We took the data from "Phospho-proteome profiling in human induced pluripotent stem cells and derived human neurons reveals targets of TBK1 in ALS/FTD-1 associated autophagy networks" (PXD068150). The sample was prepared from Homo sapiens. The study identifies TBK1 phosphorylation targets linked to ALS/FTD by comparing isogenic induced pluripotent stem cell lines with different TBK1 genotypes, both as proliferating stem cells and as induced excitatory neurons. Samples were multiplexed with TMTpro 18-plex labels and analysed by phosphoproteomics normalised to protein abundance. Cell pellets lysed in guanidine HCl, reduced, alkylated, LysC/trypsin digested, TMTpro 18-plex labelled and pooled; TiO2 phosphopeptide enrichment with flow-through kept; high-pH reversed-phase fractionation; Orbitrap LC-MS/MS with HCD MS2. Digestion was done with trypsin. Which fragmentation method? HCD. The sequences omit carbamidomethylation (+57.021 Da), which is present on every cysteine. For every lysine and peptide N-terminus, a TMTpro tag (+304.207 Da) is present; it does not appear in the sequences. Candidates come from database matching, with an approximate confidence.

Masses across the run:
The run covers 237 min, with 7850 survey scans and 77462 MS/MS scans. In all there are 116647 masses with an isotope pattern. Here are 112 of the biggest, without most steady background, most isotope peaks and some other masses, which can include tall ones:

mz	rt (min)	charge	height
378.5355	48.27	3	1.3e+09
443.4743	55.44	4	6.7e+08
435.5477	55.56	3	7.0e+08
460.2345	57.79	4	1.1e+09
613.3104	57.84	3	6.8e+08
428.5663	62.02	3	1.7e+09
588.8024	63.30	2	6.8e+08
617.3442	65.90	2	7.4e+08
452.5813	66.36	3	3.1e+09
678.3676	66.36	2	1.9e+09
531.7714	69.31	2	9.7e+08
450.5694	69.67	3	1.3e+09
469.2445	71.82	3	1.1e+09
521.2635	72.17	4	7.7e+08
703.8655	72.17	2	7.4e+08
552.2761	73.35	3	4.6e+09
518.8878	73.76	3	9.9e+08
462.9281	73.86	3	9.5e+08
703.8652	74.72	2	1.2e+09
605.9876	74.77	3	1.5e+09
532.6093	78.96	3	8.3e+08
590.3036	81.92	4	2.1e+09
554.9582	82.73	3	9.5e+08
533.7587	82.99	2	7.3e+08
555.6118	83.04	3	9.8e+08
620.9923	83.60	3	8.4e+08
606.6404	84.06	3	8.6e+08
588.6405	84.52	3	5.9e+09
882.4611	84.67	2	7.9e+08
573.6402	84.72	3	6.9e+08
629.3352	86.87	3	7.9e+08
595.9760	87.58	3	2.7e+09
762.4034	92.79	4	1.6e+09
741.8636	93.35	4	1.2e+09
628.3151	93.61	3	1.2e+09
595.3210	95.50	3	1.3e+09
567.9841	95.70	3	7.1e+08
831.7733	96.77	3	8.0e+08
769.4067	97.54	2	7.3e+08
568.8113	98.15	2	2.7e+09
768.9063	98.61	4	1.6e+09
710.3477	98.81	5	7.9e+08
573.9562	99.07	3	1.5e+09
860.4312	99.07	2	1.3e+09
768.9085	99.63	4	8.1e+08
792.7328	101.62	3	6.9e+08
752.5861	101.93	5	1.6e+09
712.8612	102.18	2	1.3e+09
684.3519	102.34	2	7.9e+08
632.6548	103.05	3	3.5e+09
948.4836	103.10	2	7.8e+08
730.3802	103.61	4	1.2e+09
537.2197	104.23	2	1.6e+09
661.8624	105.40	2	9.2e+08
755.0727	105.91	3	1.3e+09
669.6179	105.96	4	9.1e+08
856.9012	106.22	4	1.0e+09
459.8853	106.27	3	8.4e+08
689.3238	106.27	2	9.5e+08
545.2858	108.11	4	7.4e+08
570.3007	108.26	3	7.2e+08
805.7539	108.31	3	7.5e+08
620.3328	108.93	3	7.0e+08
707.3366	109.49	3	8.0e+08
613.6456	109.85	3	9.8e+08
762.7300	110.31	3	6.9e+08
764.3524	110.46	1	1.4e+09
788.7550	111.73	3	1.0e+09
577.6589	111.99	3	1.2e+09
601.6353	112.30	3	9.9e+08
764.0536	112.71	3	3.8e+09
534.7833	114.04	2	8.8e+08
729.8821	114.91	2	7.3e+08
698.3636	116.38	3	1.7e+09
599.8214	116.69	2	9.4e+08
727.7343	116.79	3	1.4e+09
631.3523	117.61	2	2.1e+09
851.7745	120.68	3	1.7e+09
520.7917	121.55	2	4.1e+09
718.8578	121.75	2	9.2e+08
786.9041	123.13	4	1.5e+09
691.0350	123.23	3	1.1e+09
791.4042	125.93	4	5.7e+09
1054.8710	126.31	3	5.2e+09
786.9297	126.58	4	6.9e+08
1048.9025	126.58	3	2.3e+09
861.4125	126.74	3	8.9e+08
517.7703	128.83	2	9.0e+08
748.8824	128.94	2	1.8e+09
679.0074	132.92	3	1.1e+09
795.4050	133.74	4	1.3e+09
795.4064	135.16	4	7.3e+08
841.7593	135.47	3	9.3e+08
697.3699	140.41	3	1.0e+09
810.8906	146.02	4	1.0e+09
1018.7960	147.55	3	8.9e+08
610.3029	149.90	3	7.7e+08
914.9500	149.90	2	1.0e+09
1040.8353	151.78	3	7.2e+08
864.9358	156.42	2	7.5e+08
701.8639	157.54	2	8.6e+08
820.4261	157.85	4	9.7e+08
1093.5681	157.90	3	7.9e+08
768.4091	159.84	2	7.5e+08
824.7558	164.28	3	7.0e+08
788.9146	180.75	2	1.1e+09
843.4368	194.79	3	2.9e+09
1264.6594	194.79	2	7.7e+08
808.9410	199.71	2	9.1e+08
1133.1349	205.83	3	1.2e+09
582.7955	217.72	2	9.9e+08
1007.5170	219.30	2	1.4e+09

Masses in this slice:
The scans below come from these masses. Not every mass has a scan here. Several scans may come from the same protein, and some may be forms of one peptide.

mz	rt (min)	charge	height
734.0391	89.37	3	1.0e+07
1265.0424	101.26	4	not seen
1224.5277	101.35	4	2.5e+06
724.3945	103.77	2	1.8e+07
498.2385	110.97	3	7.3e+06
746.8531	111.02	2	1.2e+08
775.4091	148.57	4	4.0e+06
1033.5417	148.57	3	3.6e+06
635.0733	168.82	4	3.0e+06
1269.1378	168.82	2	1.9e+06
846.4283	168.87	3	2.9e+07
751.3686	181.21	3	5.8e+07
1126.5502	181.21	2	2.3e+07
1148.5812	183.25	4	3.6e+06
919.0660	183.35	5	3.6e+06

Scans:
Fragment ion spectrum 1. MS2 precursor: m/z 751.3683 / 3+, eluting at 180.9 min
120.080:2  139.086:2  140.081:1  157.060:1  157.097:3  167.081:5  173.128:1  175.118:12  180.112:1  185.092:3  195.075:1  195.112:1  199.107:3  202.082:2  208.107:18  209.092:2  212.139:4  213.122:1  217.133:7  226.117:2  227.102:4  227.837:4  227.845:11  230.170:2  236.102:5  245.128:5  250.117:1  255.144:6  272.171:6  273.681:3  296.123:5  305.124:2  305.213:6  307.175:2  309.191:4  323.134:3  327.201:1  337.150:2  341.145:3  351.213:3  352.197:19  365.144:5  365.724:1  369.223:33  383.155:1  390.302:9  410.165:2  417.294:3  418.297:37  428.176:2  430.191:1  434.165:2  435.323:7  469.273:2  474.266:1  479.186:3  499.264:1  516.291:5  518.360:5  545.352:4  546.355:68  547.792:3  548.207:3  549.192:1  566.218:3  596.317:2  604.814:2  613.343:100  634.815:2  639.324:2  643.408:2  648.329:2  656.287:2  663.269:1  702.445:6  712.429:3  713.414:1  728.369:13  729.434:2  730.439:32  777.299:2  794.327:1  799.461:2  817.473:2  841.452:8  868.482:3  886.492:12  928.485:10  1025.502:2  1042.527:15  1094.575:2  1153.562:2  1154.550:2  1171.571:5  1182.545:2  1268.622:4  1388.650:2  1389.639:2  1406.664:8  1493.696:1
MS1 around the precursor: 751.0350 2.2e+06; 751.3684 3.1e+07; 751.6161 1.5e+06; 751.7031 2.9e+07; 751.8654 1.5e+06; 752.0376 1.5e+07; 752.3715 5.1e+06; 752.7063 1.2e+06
Fragment ions:
- y1, 175.118
- y2, 272.171
- y3, 369.223
- y4, 516.291
- y5, 613.343
- y5++, 307.175
- y6, 728.369
- y7, 841.452
- y8, 928.485
- y9, 1042.527
- y10, 1171.571
- y11, 1268.622
- y11++, 634.815
- b1, 418.297
- b2, 546.355
- b3, 643.408
- b4, 730.439
- b5, 817.473
- y2-NH3, 255.144
- y3-H2O, 351.213
- y3-NH3, 352.197
- y4-NH3, 499.264
- y5-NH3, 596.317
- y9-NH3, 1025.502
- y10-H2O, 1153.562
- y10-NH3, 1154.550
- b4-H2O, 712.429
- b4-NH3, 713.414
- b5-H2O, 799.461
- b6-H3PO4, 886.492
- a1, 390.302
- a2, 518.360
- a4, 702.445
- PS-CO internal, 157.097
- PS-H2O internal, 167.081
- PS internal, 185.092
- PP internal, 195.112
- PE-CO internal, 199.107
- NS internal, 202.082
- PE-H2O internal, 209.092
- PF-CO internal, 217.133
- QP internal, 226.117
- PE internal, 227.102
- PF internal, 245.128
- PEN-H2O internal, 323.134
- PEN internal, 341.145
- PENS internal, 428.176
- NSLD internal, 430.191
- PENSLD internal, 656.287
- imm. F, 120.080
- tag ion, 305.213
Sequence: LQPSSS[Phospho]PENSLDPFPPR
Assignment confidence: 0.95
Next best: none
Source protein: Ataxin-2-like protein (ATXN2L, Q8WWM7)

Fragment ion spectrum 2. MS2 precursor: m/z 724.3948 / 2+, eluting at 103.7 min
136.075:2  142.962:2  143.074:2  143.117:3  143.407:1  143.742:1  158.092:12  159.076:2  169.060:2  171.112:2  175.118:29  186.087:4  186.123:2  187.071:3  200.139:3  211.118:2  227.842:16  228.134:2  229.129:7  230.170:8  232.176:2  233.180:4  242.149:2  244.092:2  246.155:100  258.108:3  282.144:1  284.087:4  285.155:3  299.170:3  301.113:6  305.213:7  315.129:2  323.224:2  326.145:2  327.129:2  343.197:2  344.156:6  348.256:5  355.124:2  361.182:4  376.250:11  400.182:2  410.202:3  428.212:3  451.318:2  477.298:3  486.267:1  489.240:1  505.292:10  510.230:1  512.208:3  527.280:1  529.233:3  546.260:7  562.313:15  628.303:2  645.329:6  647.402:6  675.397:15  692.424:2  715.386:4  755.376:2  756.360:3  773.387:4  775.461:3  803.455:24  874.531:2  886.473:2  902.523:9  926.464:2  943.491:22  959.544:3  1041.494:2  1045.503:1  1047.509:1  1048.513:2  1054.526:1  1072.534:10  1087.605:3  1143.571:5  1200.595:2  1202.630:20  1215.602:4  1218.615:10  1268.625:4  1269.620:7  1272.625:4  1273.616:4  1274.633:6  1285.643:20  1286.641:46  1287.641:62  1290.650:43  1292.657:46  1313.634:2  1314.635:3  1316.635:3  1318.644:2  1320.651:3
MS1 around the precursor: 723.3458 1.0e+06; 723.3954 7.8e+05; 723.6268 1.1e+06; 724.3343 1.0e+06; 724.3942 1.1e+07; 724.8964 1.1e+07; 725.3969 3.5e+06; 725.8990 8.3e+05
Fragment ions:
- y1, 175.118
- y2, 246.155
- y3, 361.182
- y4, 489.240
- y5, 546.260
- y6, 645.329
- y7, 773.387
- y8, 886.473
- y9, 943.491
- y10, 1072.534
- b1, 376.250
- b2, 505.292
- b3, 562.313
- b4, 675.397
- b5, 803.455
- b6, 902.523
- b7, 959.544
- b8, 1087.605
- b9, 1202.630
- y1-NH3, 158.092
- y2-NH3, 229.129
- y3-NH3, 344.156
- y5-NH3, 529.233
- y6-NH3, 628.303
- y7-H2O, 755.376
- y7-NH3, 756.360
- y9-NH3, 926.464
- y10-H2O, 1054.526
- a1, 348.256
- a2, 477.298
- a4, 647.402
- a5, 775.461
- a6, 874.531
- parent-H2O++, 715.386
- GL-CO internal, 143.117
- EG-CO internal, 159.076
- EG-H2O internal, 169.060
- GL internal, 171.112
- GQ internal, 186.087
- EG internal, 187.071
- QV-CO internal, 200.139
- QV internal, 228.134
- LQ internal, 242.149
- QD internal, 244.092
- QVG internal, 285.155
- GLQ internal, 299.170
- GQD internal, 301.113
- QDA internal, 315.129
- VGQD internal, 400.182
- EGLQ internal, 428.212
- tag ion, 305.213
Sequence: AEGLQVGQDAR
Assignment confidence: 0.99
Next best: none
Source protein: Ataxin-2-like protein (ATXN2L, Q8WWM7)

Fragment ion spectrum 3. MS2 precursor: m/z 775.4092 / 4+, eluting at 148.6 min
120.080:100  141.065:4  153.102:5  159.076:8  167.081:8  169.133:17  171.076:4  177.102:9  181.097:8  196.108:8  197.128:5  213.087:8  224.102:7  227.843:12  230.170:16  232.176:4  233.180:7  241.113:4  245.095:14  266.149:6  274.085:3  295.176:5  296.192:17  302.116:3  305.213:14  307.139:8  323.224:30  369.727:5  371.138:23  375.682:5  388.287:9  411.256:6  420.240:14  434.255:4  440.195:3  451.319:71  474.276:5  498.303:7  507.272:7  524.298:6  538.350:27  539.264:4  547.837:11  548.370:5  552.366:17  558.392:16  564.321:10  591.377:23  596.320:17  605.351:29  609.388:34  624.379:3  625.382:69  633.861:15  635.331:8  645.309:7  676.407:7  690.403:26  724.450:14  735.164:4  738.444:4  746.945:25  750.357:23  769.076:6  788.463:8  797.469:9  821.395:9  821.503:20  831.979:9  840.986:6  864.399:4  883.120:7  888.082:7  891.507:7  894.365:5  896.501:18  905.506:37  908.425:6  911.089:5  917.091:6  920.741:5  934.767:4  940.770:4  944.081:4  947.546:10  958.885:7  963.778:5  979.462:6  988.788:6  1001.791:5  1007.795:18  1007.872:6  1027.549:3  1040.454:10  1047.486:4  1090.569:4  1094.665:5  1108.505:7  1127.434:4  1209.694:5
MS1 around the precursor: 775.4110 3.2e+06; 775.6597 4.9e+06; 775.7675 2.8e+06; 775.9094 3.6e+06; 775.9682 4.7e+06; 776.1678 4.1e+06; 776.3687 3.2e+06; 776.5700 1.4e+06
Fragment ions:
- y1, 451.319
- y2, 538.350
- y3, 625.382
- y4, 724.450
- y5, 821.503
- y5++, 411.256
- y9++, 645.309
- b1, 434.255
- b3++, 498.303
- b4, 1094.665
- b4++, 547.837
- b5, 1209.694
- b5++, 605.351
- b6++, 633.861
- b7++, 690.403
- b8++, 746.945
- b9++, 797.469
- b10++, 840.986
- b11++, 905.506
- b13++, 1027.549
- y7-H3PO4, 947.546
- y7-H3PO4++, 474.276
- y9-H3PO4++, 596.320
- b9-H2O++, 788.463
- b10-H2O++, 831.979
- b11-H2O++, 896.501
- b15-H3PO4++, 1090.569
- PV-CO internal, 169.133
- PV internal, 197.128
- PM[Oxidation] internal, 245.095
- PM[Oxidation]G internal, 302.116
- tag ion, 305.213
Sequence: EKEVDGLLTSEPM[Oxidation]GS[Phospho]PVSSK
Assignment confidence: 0.99
Next best: none
Source protein: Ataxin-2-like protein (ATXN2L, Q8WWM7)

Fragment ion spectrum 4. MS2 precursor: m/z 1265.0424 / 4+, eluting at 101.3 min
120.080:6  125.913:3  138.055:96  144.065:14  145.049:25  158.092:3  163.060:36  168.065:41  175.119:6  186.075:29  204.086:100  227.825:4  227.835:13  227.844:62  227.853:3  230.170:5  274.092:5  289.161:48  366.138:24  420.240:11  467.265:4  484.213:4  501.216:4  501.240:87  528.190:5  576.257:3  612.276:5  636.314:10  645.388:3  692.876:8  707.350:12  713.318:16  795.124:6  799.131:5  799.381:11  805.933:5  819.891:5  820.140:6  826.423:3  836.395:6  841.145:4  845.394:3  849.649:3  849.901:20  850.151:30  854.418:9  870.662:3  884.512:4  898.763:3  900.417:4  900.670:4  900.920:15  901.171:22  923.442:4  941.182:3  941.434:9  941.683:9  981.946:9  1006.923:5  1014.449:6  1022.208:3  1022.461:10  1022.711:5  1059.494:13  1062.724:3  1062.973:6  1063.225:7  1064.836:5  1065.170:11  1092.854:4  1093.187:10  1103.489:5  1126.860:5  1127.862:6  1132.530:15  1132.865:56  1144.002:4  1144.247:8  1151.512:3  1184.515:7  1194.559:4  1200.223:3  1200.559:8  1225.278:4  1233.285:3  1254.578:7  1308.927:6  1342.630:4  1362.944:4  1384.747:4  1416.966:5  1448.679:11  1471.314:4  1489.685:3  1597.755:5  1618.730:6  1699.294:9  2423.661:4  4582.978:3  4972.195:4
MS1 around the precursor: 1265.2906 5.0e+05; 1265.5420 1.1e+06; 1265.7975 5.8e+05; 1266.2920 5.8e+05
Fragment ions:
- y1, 175.119
- y3, 289.161
- y5, 501.240
- y7, 713.318
- y11, 1384.747
- y11++, 692.876
- b1, 420.240
- b3, 636.314
- b4, 707.350
- b5, 854.418
- b6, 1014.449
- b7, 1151.512
- b7++, 576.257
- y1-NH3, 158.092
- y5-NH3, 484.213
- a5, 826.423
- HexNAc fragment, 138.055
- HexNAc fragment, 144.065
- HexNAc-2H2O, 168.065
- HexNAc-H2O, 186.075
- HexNAc, 204.086
- HexHexNAc, 366.138
- Hex2HexNAc, 528.190
- Y1++++, 849.649
- Y2++++, 900.417
- Y0+++, 1064.836
- Y1+++, 1132.530
- Y2+++, 1200.223
- KPD internal, 645.388
- PAAKPD internal, 884.512
- imm. F, 120.080
- Y2++++ M+1, 900.670
- Y2++++ M+2, 900.920
- Y2++++ M+3, 901.171
- Y0+++ M+1, 1065.170
- Y1+++ M+1, 1132.865
- Y2+++ M+1, 1200.559
Sequence: DSEAFCHANCSGPAPAAKPDPDGGR, glycosylated (about 1865 Da of glycan, composition uncertain)
Assignment confidence: 0.90
Next best: none
Source protein: Endoplasmic reticulum protein SC65 (P3H4, Q92791)

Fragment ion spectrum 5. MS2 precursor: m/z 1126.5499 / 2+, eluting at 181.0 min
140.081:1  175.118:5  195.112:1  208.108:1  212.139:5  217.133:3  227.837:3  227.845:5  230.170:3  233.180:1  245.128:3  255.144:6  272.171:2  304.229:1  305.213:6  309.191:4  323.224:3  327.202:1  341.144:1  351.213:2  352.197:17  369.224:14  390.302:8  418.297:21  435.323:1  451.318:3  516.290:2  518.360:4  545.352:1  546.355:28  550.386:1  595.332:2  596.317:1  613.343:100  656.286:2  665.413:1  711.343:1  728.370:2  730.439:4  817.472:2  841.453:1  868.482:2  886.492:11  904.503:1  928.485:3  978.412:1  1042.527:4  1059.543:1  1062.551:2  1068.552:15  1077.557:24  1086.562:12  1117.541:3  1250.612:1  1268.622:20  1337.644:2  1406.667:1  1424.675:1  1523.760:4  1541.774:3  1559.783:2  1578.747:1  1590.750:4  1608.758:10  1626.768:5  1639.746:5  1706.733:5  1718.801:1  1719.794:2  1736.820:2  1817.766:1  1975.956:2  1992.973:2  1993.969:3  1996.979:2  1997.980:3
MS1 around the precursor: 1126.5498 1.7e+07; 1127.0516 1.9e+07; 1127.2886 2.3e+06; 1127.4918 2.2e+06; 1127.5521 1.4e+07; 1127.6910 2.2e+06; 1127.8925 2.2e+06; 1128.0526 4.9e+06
The same neutral mass as scan 1, at another charge and at about the same time. Recurring here: scan 1's y3, y4, y5, y6, y7, y8, y9 and y11.
Fragment ions:
- y1, 175.118
- y2, 272.171
- y3, 369.224
- y4, 516.290
- y5, 613.343
- y6, 728.370
- y7, 841.453
- y8, 928.485
- y9, 1042.527
- y11, 1268.622
- y15, 1706.733
- b1, 418.297
- b2, 546.355
- b4, 730.439
- b5, 817.472
- b12, 1639.746
- y2-NH3, 255.144
- y3-H2O, 351.213
- y3-NH3, 352.197
- y5-NH3, 596.317
- y6-NH3, 711.343
- y11-H2O, 1250.612
- y12-H3PO4, 1337.644
- y13-H3PO4, 1424.675
- y15-H3PO4, 1608.758
- y16-NH3, 1817.766
- b6-H3PO4, 886.492
- b12-H3PO4, 1541.774
- b13-H2O, 1718.801
- a1, 390.302
- a2, 518.360
- parent-H3PO4++, 1077.557
- parent-H2O++, 1117.541
- PP internal, 195.112
- PF-CO internal, 217.133
- PF internal, 245.128
- PEN internal, 341.144
- PENSLD internal, 656.286
- tag ion, 305.213
- b13-H2O M+1, 1719.794
Sequence: LQPSSS[Phospho]PENSLDPFPPR
Assignment confidence: 0.99
Next best: none
Source protein: Ataxin-2-like protein (ATXN2L, Q8WWM7)

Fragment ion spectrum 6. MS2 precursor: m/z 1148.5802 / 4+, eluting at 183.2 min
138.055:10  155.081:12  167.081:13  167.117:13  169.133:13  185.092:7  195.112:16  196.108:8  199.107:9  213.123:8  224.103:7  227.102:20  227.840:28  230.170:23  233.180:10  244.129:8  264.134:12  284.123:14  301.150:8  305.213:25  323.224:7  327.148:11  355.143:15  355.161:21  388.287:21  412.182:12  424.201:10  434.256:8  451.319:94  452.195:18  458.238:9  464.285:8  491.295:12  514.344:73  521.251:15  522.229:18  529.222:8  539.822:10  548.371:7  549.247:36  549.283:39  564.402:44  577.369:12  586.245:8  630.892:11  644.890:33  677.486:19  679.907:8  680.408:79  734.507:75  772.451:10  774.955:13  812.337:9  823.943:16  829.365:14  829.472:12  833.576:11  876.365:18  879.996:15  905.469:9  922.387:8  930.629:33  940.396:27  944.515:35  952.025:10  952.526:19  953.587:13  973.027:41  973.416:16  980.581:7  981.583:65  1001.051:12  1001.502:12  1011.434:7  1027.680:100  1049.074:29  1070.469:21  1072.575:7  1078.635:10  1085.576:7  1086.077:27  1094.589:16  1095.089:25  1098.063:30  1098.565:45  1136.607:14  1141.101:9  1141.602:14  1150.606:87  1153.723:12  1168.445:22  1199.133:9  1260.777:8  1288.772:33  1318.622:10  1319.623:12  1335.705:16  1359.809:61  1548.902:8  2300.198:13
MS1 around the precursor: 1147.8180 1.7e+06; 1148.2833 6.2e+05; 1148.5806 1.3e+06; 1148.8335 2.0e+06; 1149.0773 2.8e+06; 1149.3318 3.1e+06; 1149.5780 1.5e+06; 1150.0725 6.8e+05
Fragment ions:
- y1, 451.319
- y2, 564.402
- y3, 677.486
- y4, 734.507
- y5, 833.576
- y6, 930.629
- y7, 1027.680
- y7++, 514.344
- b1, 434.256
- b2, 549.283
- b3, 981.583
- b3++, 491.295
- b4, 1078.635
- b4++, 539.822
- b6, 1288.772
- b6++, 644.890
- b7, 1359.809
- b7++, 680.408
- b9++, 772.451
- b11++, 829.472
- b12++, 879.996
- b13++, 944.515
- b14++, 973.027
- b16++, 1086.077
- y9-H3PO4, 1153.723
- y9-H3PO4++, 577.369
- y13-H3PO4++, 823.943
- y18-H3PO4++, 1098.063
- b17-H2O++, 1141.101
- a3, 953.587
- a6, 1260.777
- GP internal, 155.081
- PS-H2O internal, 167.081
- PP-CO internal, 167.117
- PS internal, 185.092
- PP internal, 195.112
- PE-CO internal, 199.107
- PE internal, 227.102
- EGP internal, 284.123
- PPC internal, 355.143
- PEQ internal, 355.161
- GPEQ internal, 412.182
- PPPC internal, 452.195
- PPVGL internal, 464.285
- PSGGTE internal, 529.222
- PPPPC internal, 549.247
- tag ion, 305.213
- y18-H3PO4++ M+1, 1098.565
- b17-H2O++ M+1, 1141.602
Sequence: EDKPPLAPSGGTEGPEQPPPPCPS[Phospho]QTGS[Phospho]PPVGLIK
Assignment confidence: 0.55
Next best: EDKPPLAPSGGTEGPEQPPPPCPSQT[Phospho]GS[Phospho]PPVGLIK, 0.40
Source protein: Ataxin-2-like protein (ATXN2L, Q8WWM7)

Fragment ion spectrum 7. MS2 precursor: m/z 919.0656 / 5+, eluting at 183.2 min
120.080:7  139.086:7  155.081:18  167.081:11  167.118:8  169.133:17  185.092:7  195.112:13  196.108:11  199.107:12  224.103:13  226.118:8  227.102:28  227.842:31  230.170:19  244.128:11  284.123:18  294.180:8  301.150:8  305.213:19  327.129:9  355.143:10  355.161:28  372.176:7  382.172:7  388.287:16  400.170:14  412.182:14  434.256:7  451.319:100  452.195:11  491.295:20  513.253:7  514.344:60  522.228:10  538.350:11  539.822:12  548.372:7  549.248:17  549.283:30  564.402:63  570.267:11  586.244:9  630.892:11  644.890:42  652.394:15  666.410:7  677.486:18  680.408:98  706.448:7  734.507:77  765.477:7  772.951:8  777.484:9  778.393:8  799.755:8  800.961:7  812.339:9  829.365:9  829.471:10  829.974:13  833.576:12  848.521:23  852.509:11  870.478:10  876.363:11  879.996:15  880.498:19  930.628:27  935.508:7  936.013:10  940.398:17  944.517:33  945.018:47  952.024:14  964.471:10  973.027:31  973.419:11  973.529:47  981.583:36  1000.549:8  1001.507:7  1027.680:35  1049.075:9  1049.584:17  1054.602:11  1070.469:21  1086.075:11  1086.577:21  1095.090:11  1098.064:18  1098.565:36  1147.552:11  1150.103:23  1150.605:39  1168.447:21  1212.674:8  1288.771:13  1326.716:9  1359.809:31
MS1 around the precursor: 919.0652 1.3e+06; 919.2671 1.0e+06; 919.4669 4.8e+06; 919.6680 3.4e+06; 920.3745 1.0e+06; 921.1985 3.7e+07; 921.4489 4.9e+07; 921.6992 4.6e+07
Fragment ions:
- y1, 451.319
- y2, 564.402
- y3, 677.486
- y4, 734.507
- y5, 833.576
- y6, 930.628
- y7, 1027.680
- y7++, 514.344
- b1, 434.256
- b2, 549.283
- b3, 981.583
- b3++, 491.295
- b4++, 539.822
- b6, 1288.771
- b6++, 644.890
- b7, 1359.809
- b7++, 680.408
- b10++, 800.961
- b11++, 829.471
- b12++, 879.996
- b13++, 944.517
- b14++, 973.027
- b16++, 1086.075
- b17++, 1150.103
- y18-H3PO4++, 1098.064
- b13-H2O++, 935.508
- GP internal, 155.081
- PS-H2O internal, 167.081
- PP-CO internal, 167.118
- PS internal, 185.092
- PP internal, 195.112
- PE-CO internal, 199.107
- QP internal, 226.118
- PE internal, 227.102
- EGP internal, 284.123
- PPV internal, 294.180
- PPC internal, 355.143
- PEQ internal, 355.161
- GPEQ internal, 412.182
- PPPC internal, 452.195
- PPPPC internal, 549.248
- tag ion, 305.213
- b11++ M+1, 829.974
- b12++ M+1, 880.498
- b13-H2O++ M+1, 936.013
- b13++ M+1, 945.018
- b14++ M+1, 973.529
- b16++ M+1, 1086.577
- y18-H3PO4++ M+1, 1098.565
- b17++ M+1, 1150.605
Sequence: EDKPPLAPSGGTEGPEQPPPPCPSQT[Phospho]GS[Phospho]PPVGLIK
Assignment confidence: 0.50
Next best: EDKPPLAPSGGTEGPEQPPPPCPS[Phospho]QTGS[Phospho]PPVGLIK, 0.35; EDKPPLAPSGGTEGPEQPPPPCPS[Phospho]QT[Phospho]GSPPVGLIK, 0.15
Source protein: Ataxin-2-like protein (ATXN2L, Q8WWM7)

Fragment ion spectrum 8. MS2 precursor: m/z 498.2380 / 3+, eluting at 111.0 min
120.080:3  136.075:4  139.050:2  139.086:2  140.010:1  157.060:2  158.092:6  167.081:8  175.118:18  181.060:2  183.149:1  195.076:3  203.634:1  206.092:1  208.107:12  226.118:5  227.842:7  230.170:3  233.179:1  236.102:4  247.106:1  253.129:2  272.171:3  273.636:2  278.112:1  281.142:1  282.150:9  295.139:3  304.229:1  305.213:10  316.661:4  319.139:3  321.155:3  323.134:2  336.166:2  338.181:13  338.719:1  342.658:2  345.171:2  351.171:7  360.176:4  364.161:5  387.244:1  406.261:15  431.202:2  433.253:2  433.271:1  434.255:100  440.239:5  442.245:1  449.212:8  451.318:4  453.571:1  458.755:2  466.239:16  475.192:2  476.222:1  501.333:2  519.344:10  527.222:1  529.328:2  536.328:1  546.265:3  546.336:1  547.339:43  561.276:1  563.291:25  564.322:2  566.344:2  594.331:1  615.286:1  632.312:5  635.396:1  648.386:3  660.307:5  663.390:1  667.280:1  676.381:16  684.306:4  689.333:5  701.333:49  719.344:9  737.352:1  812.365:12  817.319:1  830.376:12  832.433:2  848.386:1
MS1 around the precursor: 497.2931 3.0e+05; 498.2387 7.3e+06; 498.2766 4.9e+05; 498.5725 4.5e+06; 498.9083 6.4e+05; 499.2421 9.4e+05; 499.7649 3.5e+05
Fragment ions:
- y1, 175.118
- y2, 338.181
- y3, 466.239
- y4, 563.291
- y4++, 282.150
- y6, 817.319
- b1, 434.255
- b2, 547.339
- b3, 676.381
- y1-NH3, 158.092
- y2-NH3, 321.155
- y3-NH3, 449.212
- y4-NH3, 546.265
- y4-NH3++, 273.636
- y5-H3PO4, 632.312
- y5-H3PO4++, 316.661
- y6-H3PO4, 719.344
- y6-H3PO4++, 360.176
- y7-H3PO4, 848.386
- b2-H2O, 529.328
- b5-H3PO4, 832.433
- a1, 406.261
- a2, 519.344
- a3, 648.386
- PQ internal, 226.118
- imm. Y, 136.075
- tag ion, 305.213
Sequence: EIESS[Phospho]PQYR
Assignment confidence: 0.98
Next best: none
Source protein: Ataxin-2-like protein (ATXN2L, Q8WWM7)

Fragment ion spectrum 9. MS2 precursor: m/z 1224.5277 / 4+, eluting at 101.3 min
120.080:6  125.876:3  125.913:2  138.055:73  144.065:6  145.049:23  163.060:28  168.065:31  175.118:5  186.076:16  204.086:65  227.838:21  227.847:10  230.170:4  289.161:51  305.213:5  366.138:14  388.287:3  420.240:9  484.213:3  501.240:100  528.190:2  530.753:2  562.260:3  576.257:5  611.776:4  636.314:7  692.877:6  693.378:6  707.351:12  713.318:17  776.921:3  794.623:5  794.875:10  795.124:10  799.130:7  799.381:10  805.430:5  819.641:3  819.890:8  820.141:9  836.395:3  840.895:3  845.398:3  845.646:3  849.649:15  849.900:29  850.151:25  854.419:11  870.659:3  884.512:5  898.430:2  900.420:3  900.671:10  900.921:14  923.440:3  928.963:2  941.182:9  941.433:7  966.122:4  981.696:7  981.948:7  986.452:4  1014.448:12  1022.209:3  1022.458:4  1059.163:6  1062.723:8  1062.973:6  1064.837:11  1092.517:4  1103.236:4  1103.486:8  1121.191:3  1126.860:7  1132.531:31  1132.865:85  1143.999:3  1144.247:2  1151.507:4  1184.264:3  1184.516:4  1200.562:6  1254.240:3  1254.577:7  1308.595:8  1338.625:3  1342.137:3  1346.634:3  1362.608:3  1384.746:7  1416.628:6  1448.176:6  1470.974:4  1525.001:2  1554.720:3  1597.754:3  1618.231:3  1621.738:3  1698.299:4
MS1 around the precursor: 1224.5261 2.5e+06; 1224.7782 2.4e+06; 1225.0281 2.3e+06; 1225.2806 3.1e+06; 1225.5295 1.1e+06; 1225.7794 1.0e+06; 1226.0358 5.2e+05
Fragment ions:
- y1, 175.118
- y3, 289.161
- y5, 501.240
- y7, 713.318
- y11, 1384.746
- y11++, 692.877
- y13++, 776.921
- y14++, 805.430
- y16++, 928.963
- b1, 420.240
- b3, 636.314
- b4, 707.351
- b5, 854.419
- b6, 1014.448
- b7, 1151.507
- b7++, 576.257
- b8++, 611.776
- b20++, 1346.634
- y5-NH3, 484.213
- a6, 986.452
- HexNAc fragment, 138.055
- HexNAc fragment, 144.065
- HexNAc-2H2O, 168.065
- HexNAc-H2O, 186.076
- HexNAc, 204.086
- HexHexNAc, 366.138
- Hex2HexNAc, 528.190
- Y1++++, 849.649
- Y2++++, 900.420
- Y0+++, 1064.837
- Y1+++, 1132.531
- Y3+++, 1254.240
- Y1++, 1698.299
- PAAKPD internal, 884.512
- imm. F, 120.080
- tag ion, 305.213
- y11++ M+1, 693.378
- Y1++++ M+1, 849.900
- Y1++++ M+2, 850.151
- Y2++++ M+1, 900.671
- Y2++++ M+2, 900.921
- Y1+++ M+1, 1132.865
- Y3+++ M+1, 1254.577
Sequence: DSEAFCHAN[Glycan:HexNAc2Hex8]CSGPAPAAKPDPDGGR
Assignment confidence: 0.90
Next best: none
Source protein: Endoplasmic reticulum protein SC65 (P3H4, Q92791)

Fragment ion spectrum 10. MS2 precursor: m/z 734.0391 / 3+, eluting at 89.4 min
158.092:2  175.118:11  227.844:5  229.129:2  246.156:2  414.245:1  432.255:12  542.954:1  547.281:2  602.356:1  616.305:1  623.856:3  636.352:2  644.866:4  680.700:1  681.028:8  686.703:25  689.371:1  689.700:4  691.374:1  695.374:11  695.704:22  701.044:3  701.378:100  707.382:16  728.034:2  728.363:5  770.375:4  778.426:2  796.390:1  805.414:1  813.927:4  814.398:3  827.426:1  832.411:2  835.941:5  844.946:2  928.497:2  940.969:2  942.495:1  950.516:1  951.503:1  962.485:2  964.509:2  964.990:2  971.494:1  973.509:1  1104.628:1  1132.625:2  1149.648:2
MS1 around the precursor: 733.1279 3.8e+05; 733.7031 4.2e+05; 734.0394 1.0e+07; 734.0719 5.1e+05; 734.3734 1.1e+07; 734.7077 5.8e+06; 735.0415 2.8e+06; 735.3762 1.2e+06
Fragment ions:
- y1, 175.118
- y2, 246.156
- y4, 432.255
- y5, 547.281
- b8, 1132.625
- b9++, 644.866
- y1-NH3, 158.092
- y2-NH3, 229.129
- y4-H2O, 414.245
- y6-H3PO4, 616.305
- y8-H3PO4, 814.398
- b3-NH3, 602.356
- b9-NH3++, 636.352
- b12-H3PO4++, 778.426
- b13-H3PO4++, 835.941
- b16-H3PO4++, 964.509
- a8, 1104.628
- parent-H3PO4+++, 701.378
- parent-H2O+++, 728.034
- parent-NH3+++, 728.363
Sequence: RTGPSLSERPTS[Phospho]DSVAR
Assignment confidence: 0.75
Next best: RTGPSLSERPT[Phospho]SDSVAR, 0.10; something else, 0.15
Source protein: Ras association domain-containing protein 8 (RASSF8, Q8NHQ8)

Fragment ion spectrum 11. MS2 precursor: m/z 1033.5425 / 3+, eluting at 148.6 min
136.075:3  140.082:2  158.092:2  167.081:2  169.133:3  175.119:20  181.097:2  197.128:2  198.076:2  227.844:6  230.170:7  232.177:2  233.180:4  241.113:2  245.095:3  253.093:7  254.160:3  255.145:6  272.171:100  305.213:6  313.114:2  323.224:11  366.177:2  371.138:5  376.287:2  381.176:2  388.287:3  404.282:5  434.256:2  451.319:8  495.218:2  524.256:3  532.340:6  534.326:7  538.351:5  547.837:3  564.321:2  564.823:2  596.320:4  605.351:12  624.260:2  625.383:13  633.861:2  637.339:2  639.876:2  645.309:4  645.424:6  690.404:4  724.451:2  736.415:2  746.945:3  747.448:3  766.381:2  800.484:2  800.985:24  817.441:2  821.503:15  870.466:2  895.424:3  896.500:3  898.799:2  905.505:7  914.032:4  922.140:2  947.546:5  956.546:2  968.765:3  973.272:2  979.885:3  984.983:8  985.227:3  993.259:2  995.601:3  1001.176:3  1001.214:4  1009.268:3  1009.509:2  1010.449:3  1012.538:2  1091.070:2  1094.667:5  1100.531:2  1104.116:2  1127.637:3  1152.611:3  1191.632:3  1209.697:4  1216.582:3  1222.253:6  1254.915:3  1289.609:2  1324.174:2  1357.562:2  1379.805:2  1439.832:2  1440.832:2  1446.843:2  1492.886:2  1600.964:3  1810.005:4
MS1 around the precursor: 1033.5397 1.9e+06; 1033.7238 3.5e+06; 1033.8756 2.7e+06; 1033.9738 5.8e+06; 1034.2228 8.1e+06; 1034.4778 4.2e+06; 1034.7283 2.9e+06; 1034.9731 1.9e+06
Same neutral mass as scan 3, in a different charge state and at about the same time. Shared peaks include scan 3's b8++, b11++, y1, y2, y3, y4, y5 and y9++.
Fragment ions:
- y1, 451.319
- y2, 538.351
- y3, 625.383
- y4, 724.451
- y5, 821.503
- y9, 1289.609
- y9++, 645.309
- b1, 434.256
- b3, 995.601
- b4, 1094.667
- b4++, 547.837
- b5, 1209.697
- b5++, 605.351
- b6++, 633.861
- b7, 1379.805
- b7++, 690.404
- b8, 1492.886
- b8++, 746.945
- b11, 1810.005
- b11++, 905.505
- y7-H3PO4, 947.546
- y9-H3PO4, 1191.632
- y9-H3PO4++, 596.320
- y19-H2O++, 1324.174
- b11-H2O++, 896.500
- tag ion, 305.213
- b8++ M+1, 747.448
Sequence: EKEVDGLLTSEPM[Oxidation]GS[Phospho]PVSSK
Assignment confidence: 0.99
Next best: none
Source protein: Ataxin-2-like protein (ATXN2L, Q8WWM7)

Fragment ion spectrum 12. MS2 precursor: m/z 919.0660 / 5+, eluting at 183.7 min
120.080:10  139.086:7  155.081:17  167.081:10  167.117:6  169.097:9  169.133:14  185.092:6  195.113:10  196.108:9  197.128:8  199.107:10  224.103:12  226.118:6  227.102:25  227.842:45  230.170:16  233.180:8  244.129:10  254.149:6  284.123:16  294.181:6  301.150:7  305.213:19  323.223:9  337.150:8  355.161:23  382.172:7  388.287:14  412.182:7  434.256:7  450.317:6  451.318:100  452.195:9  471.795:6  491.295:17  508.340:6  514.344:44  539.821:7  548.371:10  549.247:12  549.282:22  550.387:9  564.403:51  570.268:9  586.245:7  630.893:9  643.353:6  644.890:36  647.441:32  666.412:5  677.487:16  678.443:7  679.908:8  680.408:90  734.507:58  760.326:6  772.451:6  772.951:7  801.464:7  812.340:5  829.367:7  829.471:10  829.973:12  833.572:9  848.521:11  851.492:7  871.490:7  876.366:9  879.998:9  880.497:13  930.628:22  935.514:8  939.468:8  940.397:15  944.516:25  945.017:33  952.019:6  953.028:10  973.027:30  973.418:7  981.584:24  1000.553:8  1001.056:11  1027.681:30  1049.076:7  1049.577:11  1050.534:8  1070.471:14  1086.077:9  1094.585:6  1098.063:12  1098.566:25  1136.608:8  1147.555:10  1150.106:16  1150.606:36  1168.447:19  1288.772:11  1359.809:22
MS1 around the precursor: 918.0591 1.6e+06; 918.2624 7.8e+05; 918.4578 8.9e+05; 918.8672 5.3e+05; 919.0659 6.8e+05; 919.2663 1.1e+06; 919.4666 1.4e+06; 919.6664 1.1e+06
Fragment ions:
- y1, 451.318
- y2, 564.403
- y3, 677.487
- y4, 734.507
- y5, 833.572
- y6, 930.628
- y7, 1027.681
- y7++, 514.344
- b1, 434.256
- b2, 549.282
- b3, 981.584
- b3++, 491.295
- b4++, 539.821
- b6, 1288.772
- b6++, 644.890
- b7, 1359.809
- b7++, 680.408
- b9++, 772.451
- b11++, 829.471
- b12++, 879.998
- b13++, 944.516
- b14++, 973.027
- b16++, 1086.077
- b17++, 1150.106
- y18-H3PO4++, 1098.063
- b12-NH3++, 871.490
- b13-H2O++, 935.514
- GP internal, 155.081
- PS-H2O internal, 167.081
- PP-CO internal, 167.117
- AP internal, 169.097
- PV-CO internal, 169.133
- PS internal, 185.092
- PP internal, 195.113
- PV internal, 197.128
- PE-CO internal, 199.107
- QP internal, 226.118
- PE internal, 227.102
- PVG internal, 254.149
- EGP internal, 284.123
- PPV internal, 294.181
- PEQ-H2O internal, 337.150
- PEQ internal, 355.161
- GPEQ internal, 412.182
- PPPC internal, 452.195
- PPPPC internal, 549.247
- tag ion, 305.213
- b9++ M+1, 772.951
- b11++ M+1, 829.973
- b12++ M+1, 880.497
- b13++ M+1, 945.017
- y18-H3PO4++ M+1, 1098.566
- b17++ M+1, 1150.606
Sequence: EDKPPLAPSGGTEGPEQPPPPCPSQT[Phospho]GS[Phospho]PPVGLIK
Assignment confidence: 0.45
Next best: EDKPPLAPSGGTEGPEQPPPPCPS[Phospho]QTGS[Phospho]PPVGLIK, 0.40; EDKPPLAPSGGTEGPEQPPPPCPS[Phospho]QT[Phospho]GSPPVGLIK, 0.15
Source protein: Ataxin-2-like protein (ATXN2L, Q8WWM7)

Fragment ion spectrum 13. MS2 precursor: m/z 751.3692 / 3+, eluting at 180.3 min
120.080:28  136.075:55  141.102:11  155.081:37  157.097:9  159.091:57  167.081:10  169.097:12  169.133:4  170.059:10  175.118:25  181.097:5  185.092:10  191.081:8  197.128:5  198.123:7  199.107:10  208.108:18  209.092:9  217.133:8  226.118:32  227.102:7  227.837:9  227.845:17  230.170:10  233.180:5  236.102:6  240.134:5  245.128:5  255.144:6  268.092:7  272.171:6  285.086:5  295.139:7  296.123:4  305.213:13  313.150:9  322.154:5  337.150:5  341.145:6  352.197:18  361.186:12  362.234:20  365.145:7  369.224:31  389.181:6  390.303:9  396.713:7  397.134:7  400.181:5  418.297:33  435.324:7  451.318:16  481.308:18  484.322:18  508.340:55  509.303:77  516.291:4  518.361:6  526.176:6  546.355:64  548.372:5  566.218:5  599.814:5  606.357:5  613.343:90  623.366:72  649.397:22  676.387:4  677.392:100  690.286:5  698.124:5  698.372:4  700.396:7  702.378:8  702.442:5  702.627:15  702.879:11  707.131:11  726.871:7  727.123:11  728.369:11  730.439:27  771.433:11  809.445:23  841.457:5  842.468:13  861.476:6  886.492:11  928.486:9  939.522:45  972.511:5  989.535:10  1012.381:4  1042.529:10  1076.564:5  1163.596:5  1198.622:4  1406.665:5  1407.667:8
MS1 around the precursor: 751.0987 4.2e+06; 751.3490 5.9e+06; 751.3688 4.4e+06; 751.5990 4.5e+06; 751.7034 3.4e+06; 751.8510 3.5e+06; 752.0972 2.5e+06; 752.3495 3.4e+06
Same neutral mass as scan 5, in a different charge state. The peaks in common include that scan's y2, y3, y4, y5, y6, y7, y8 and y9.
Fragment ions:
- y1, 175.118
- y2, 272.171
- y3, 369.224
- y4, 516.291
- y5, 613.343
- y6, 728.369
- y7, 841.457
- y8, 928.486
- y9, 1042.529
- b1, 418.297
- b2, 546.355
- b4, 730.439
- y2-NH3, 255.144
- y3-NH3, 352.197
- b6-H3PO4, 886.492
- a1, 390.303
- a2, 518.361
- a4, 702.442
- QPS-H2O internal, 295.139
- QPS internal, 313.150
- PEN internal, 341.145
- QPSS internal, 400.181
- imm. F, 120.080
- tag ion, 305.213
Sequence: LQPSSS[Phospho]PENSLDPFPPR
Assignment confidence: 0.65
Next best: LQPSS[Phospho]SPENSLDPFPPR, 0.30
Source protein: Ataxin-2-like protein (ATXN2L, Q8WWM7)

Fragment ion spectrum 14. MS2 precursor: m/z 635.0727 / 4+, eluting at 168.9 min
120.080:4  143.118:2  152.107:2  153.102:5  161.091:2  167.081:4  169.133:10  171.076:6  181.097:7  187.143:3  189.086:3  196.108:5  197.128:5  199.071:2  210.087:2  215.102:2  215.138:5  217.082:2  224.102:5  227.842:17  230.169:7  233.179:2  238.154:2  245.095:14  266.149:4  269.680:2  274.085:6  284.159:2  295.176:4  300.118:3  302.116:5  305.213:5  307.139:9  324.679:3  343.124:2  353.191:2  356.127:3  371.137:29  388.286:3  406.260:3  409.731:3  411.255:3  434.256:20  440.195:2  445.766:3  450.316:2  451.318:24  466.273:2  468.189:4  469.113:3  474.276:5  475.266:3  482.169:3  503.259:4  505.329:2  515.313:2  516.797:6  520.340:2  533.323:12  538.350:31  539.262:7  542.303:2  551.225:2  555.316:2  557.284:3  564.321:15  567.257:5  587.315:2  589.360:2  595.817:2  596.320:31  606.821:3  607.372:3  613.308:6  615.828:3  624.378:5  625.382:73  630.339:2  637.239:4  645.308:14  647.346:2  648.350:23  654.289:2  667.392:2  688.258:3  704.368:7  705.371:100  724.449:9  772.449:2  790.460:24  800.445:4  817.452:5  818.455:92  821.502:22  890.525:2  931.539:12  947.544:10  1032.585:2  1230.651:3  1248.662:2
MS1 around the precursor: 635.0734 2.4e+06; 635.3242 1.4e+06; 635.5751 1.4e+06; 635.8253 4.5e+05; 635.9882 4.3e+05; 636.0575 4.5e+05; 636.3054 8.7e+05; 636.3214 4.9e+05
Compared with scan 11, the neutral mass is about 561.34 Da lighter. Shared peaks include scan 11's b1, y1, y2, y3, y4, y5 and y9++. Shifted by that mass: that scan's b4 to 533.323 (b2 here), b5 to 648.350 (b3 here), b7 to 818.455 (b5 here), b8 to 931.539 (b6 here), b11 to 1248.662 (b9 here).
Fragment ions:
- y1, 451.318
- y2, 538.350
- y2++, 269.680
- y3, 625.382
- y4, 724.449
- y5, 821.502
- y5++, 411.255
- y9++, 645.308
- b1, 434.256
- b2, 533.323
- b3, 648.350
- b4, 705.371
- b5, 818.455
- b6, 931.539
- b7, 1032.585
- b9, 1248.662
- y2-H2O, 520.340
- y3-H2O, 607.372
- y6-H3PO4, 890.525
- y6-H3PO4++, 445.766
- y7-H3PO4, 947.544
- y7-H3PO4++, 474.276
- y9-H3PO4++, 596.320
- y9-CH4SO++, 613.308
- b2-H2O, 515.313
- b3-H2O, 630.339
- b5-H2O, 800.445
- b9-H2O, 1230.651
- a1, 406.260
- a2, 505.329
- a5, 790.460
- TS-CO internal, 161.091
- PV-CO internal, 169.133
- TS-H2O internal, 171.076
- LT-CO internal, 187.143
- TS internal, 189.086
- PV internal, 197.128
- SE-H2O internal, 199.071
- VD internal, 215.102
- LT internal, 215.138
- SE internal, 217.082
- PM[Oxidation] internal, 245.095
- PVS-H2O internal, 266.149
- PVS internal, 284.159
- PM[Oxidation]G internal, 302.116
- PM[Oxidation]GS[Phospho] internal, 469.113
- tag ion, 305.213
Sequence: EVDGLLTSEPM[Oxidation]GS[Phospho]PVSSK
Assignment confidence: 0.99
Next best: none
Source protein: Ataxin-2-like protein (ATXN2L, Q8WWM7)

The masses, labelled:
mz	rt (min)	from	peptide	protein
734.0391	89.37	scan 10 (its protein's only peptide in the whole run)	RTGPSLSERPTS[Phospho]DSVAR (site uncertain)	RASSF8 (rests on one peptide)
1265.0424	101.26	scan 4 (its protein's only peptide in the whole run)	DSEAFCHANCSGPAPAAKPDPDGGR carrying about 1865 Da of N-glycan of unsettled composition	P3H4 (rests on one peptide)
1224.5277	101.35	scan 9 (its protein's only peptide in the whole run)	DSEAFCHAN[Glycan:HexNAc2Hex8]CSGPAPAAKPDPDGGR	P3H4 (rests on one peptide)
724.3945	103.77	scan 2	AEGLQVGQDAR	ATXN2L
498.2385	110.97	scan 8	EIESS[Phospho]PQYR	ATXN2L
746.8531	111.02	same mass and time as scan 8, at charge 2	EIESS[Phospho]PQYR	ATXN2L
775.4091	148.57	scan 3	EKEVDGLLTSEPM[Oxidation]GS[Phospho]PVSSK	ATXN2L
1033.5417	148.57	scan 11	EKEVDGLLTSEPM[Oxidation]GS[Phospho]PVSSK	ATXN2L
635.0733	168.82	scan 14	EVDGLLTSEPM[Oxidation]GS[Phospho]PVSSK	ATXN2L
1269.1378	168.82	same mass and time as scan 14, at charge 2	EVDGLLTSEPM[Oxidation]GS[Phospho]PVSSK	ATXN2L
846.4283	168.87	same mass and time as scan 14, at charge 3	EVDGLLTSEPM[Oxidation]GS[Phospho]PVSSK	ATXN2L
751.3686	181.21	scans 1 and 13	LQPSSS[Phospho]PENSLDPFPPR	ATXN2L
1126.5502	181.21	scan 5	LQPSSS[Phospho]PENSLDPFPPR	ATXN2L
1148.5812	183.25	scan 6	EDKPPLAPSGGTEGPEQPPPPCPS[Phospho]QTGS[Phospho]PPVGLIK (site uncertain)	ATXN2L
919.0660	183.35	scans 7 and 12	EDKPPLAPSGGTEGPEQPPPPCPSQT[Phospho]GS[Phospho]PPVGLIK (site uncertain)	ATXN2L

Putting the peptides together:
- Scans 1, 2, 3, 5, 6, 7, 8, 11, 12, 13 and 14: 6 peptides of Ataxin-2-like protein (ATXN2L, Q8WWM7). These scans cover residues 302-310, 554-570, 580-599, 607-641 and 1060-1070 of its 1075 residues.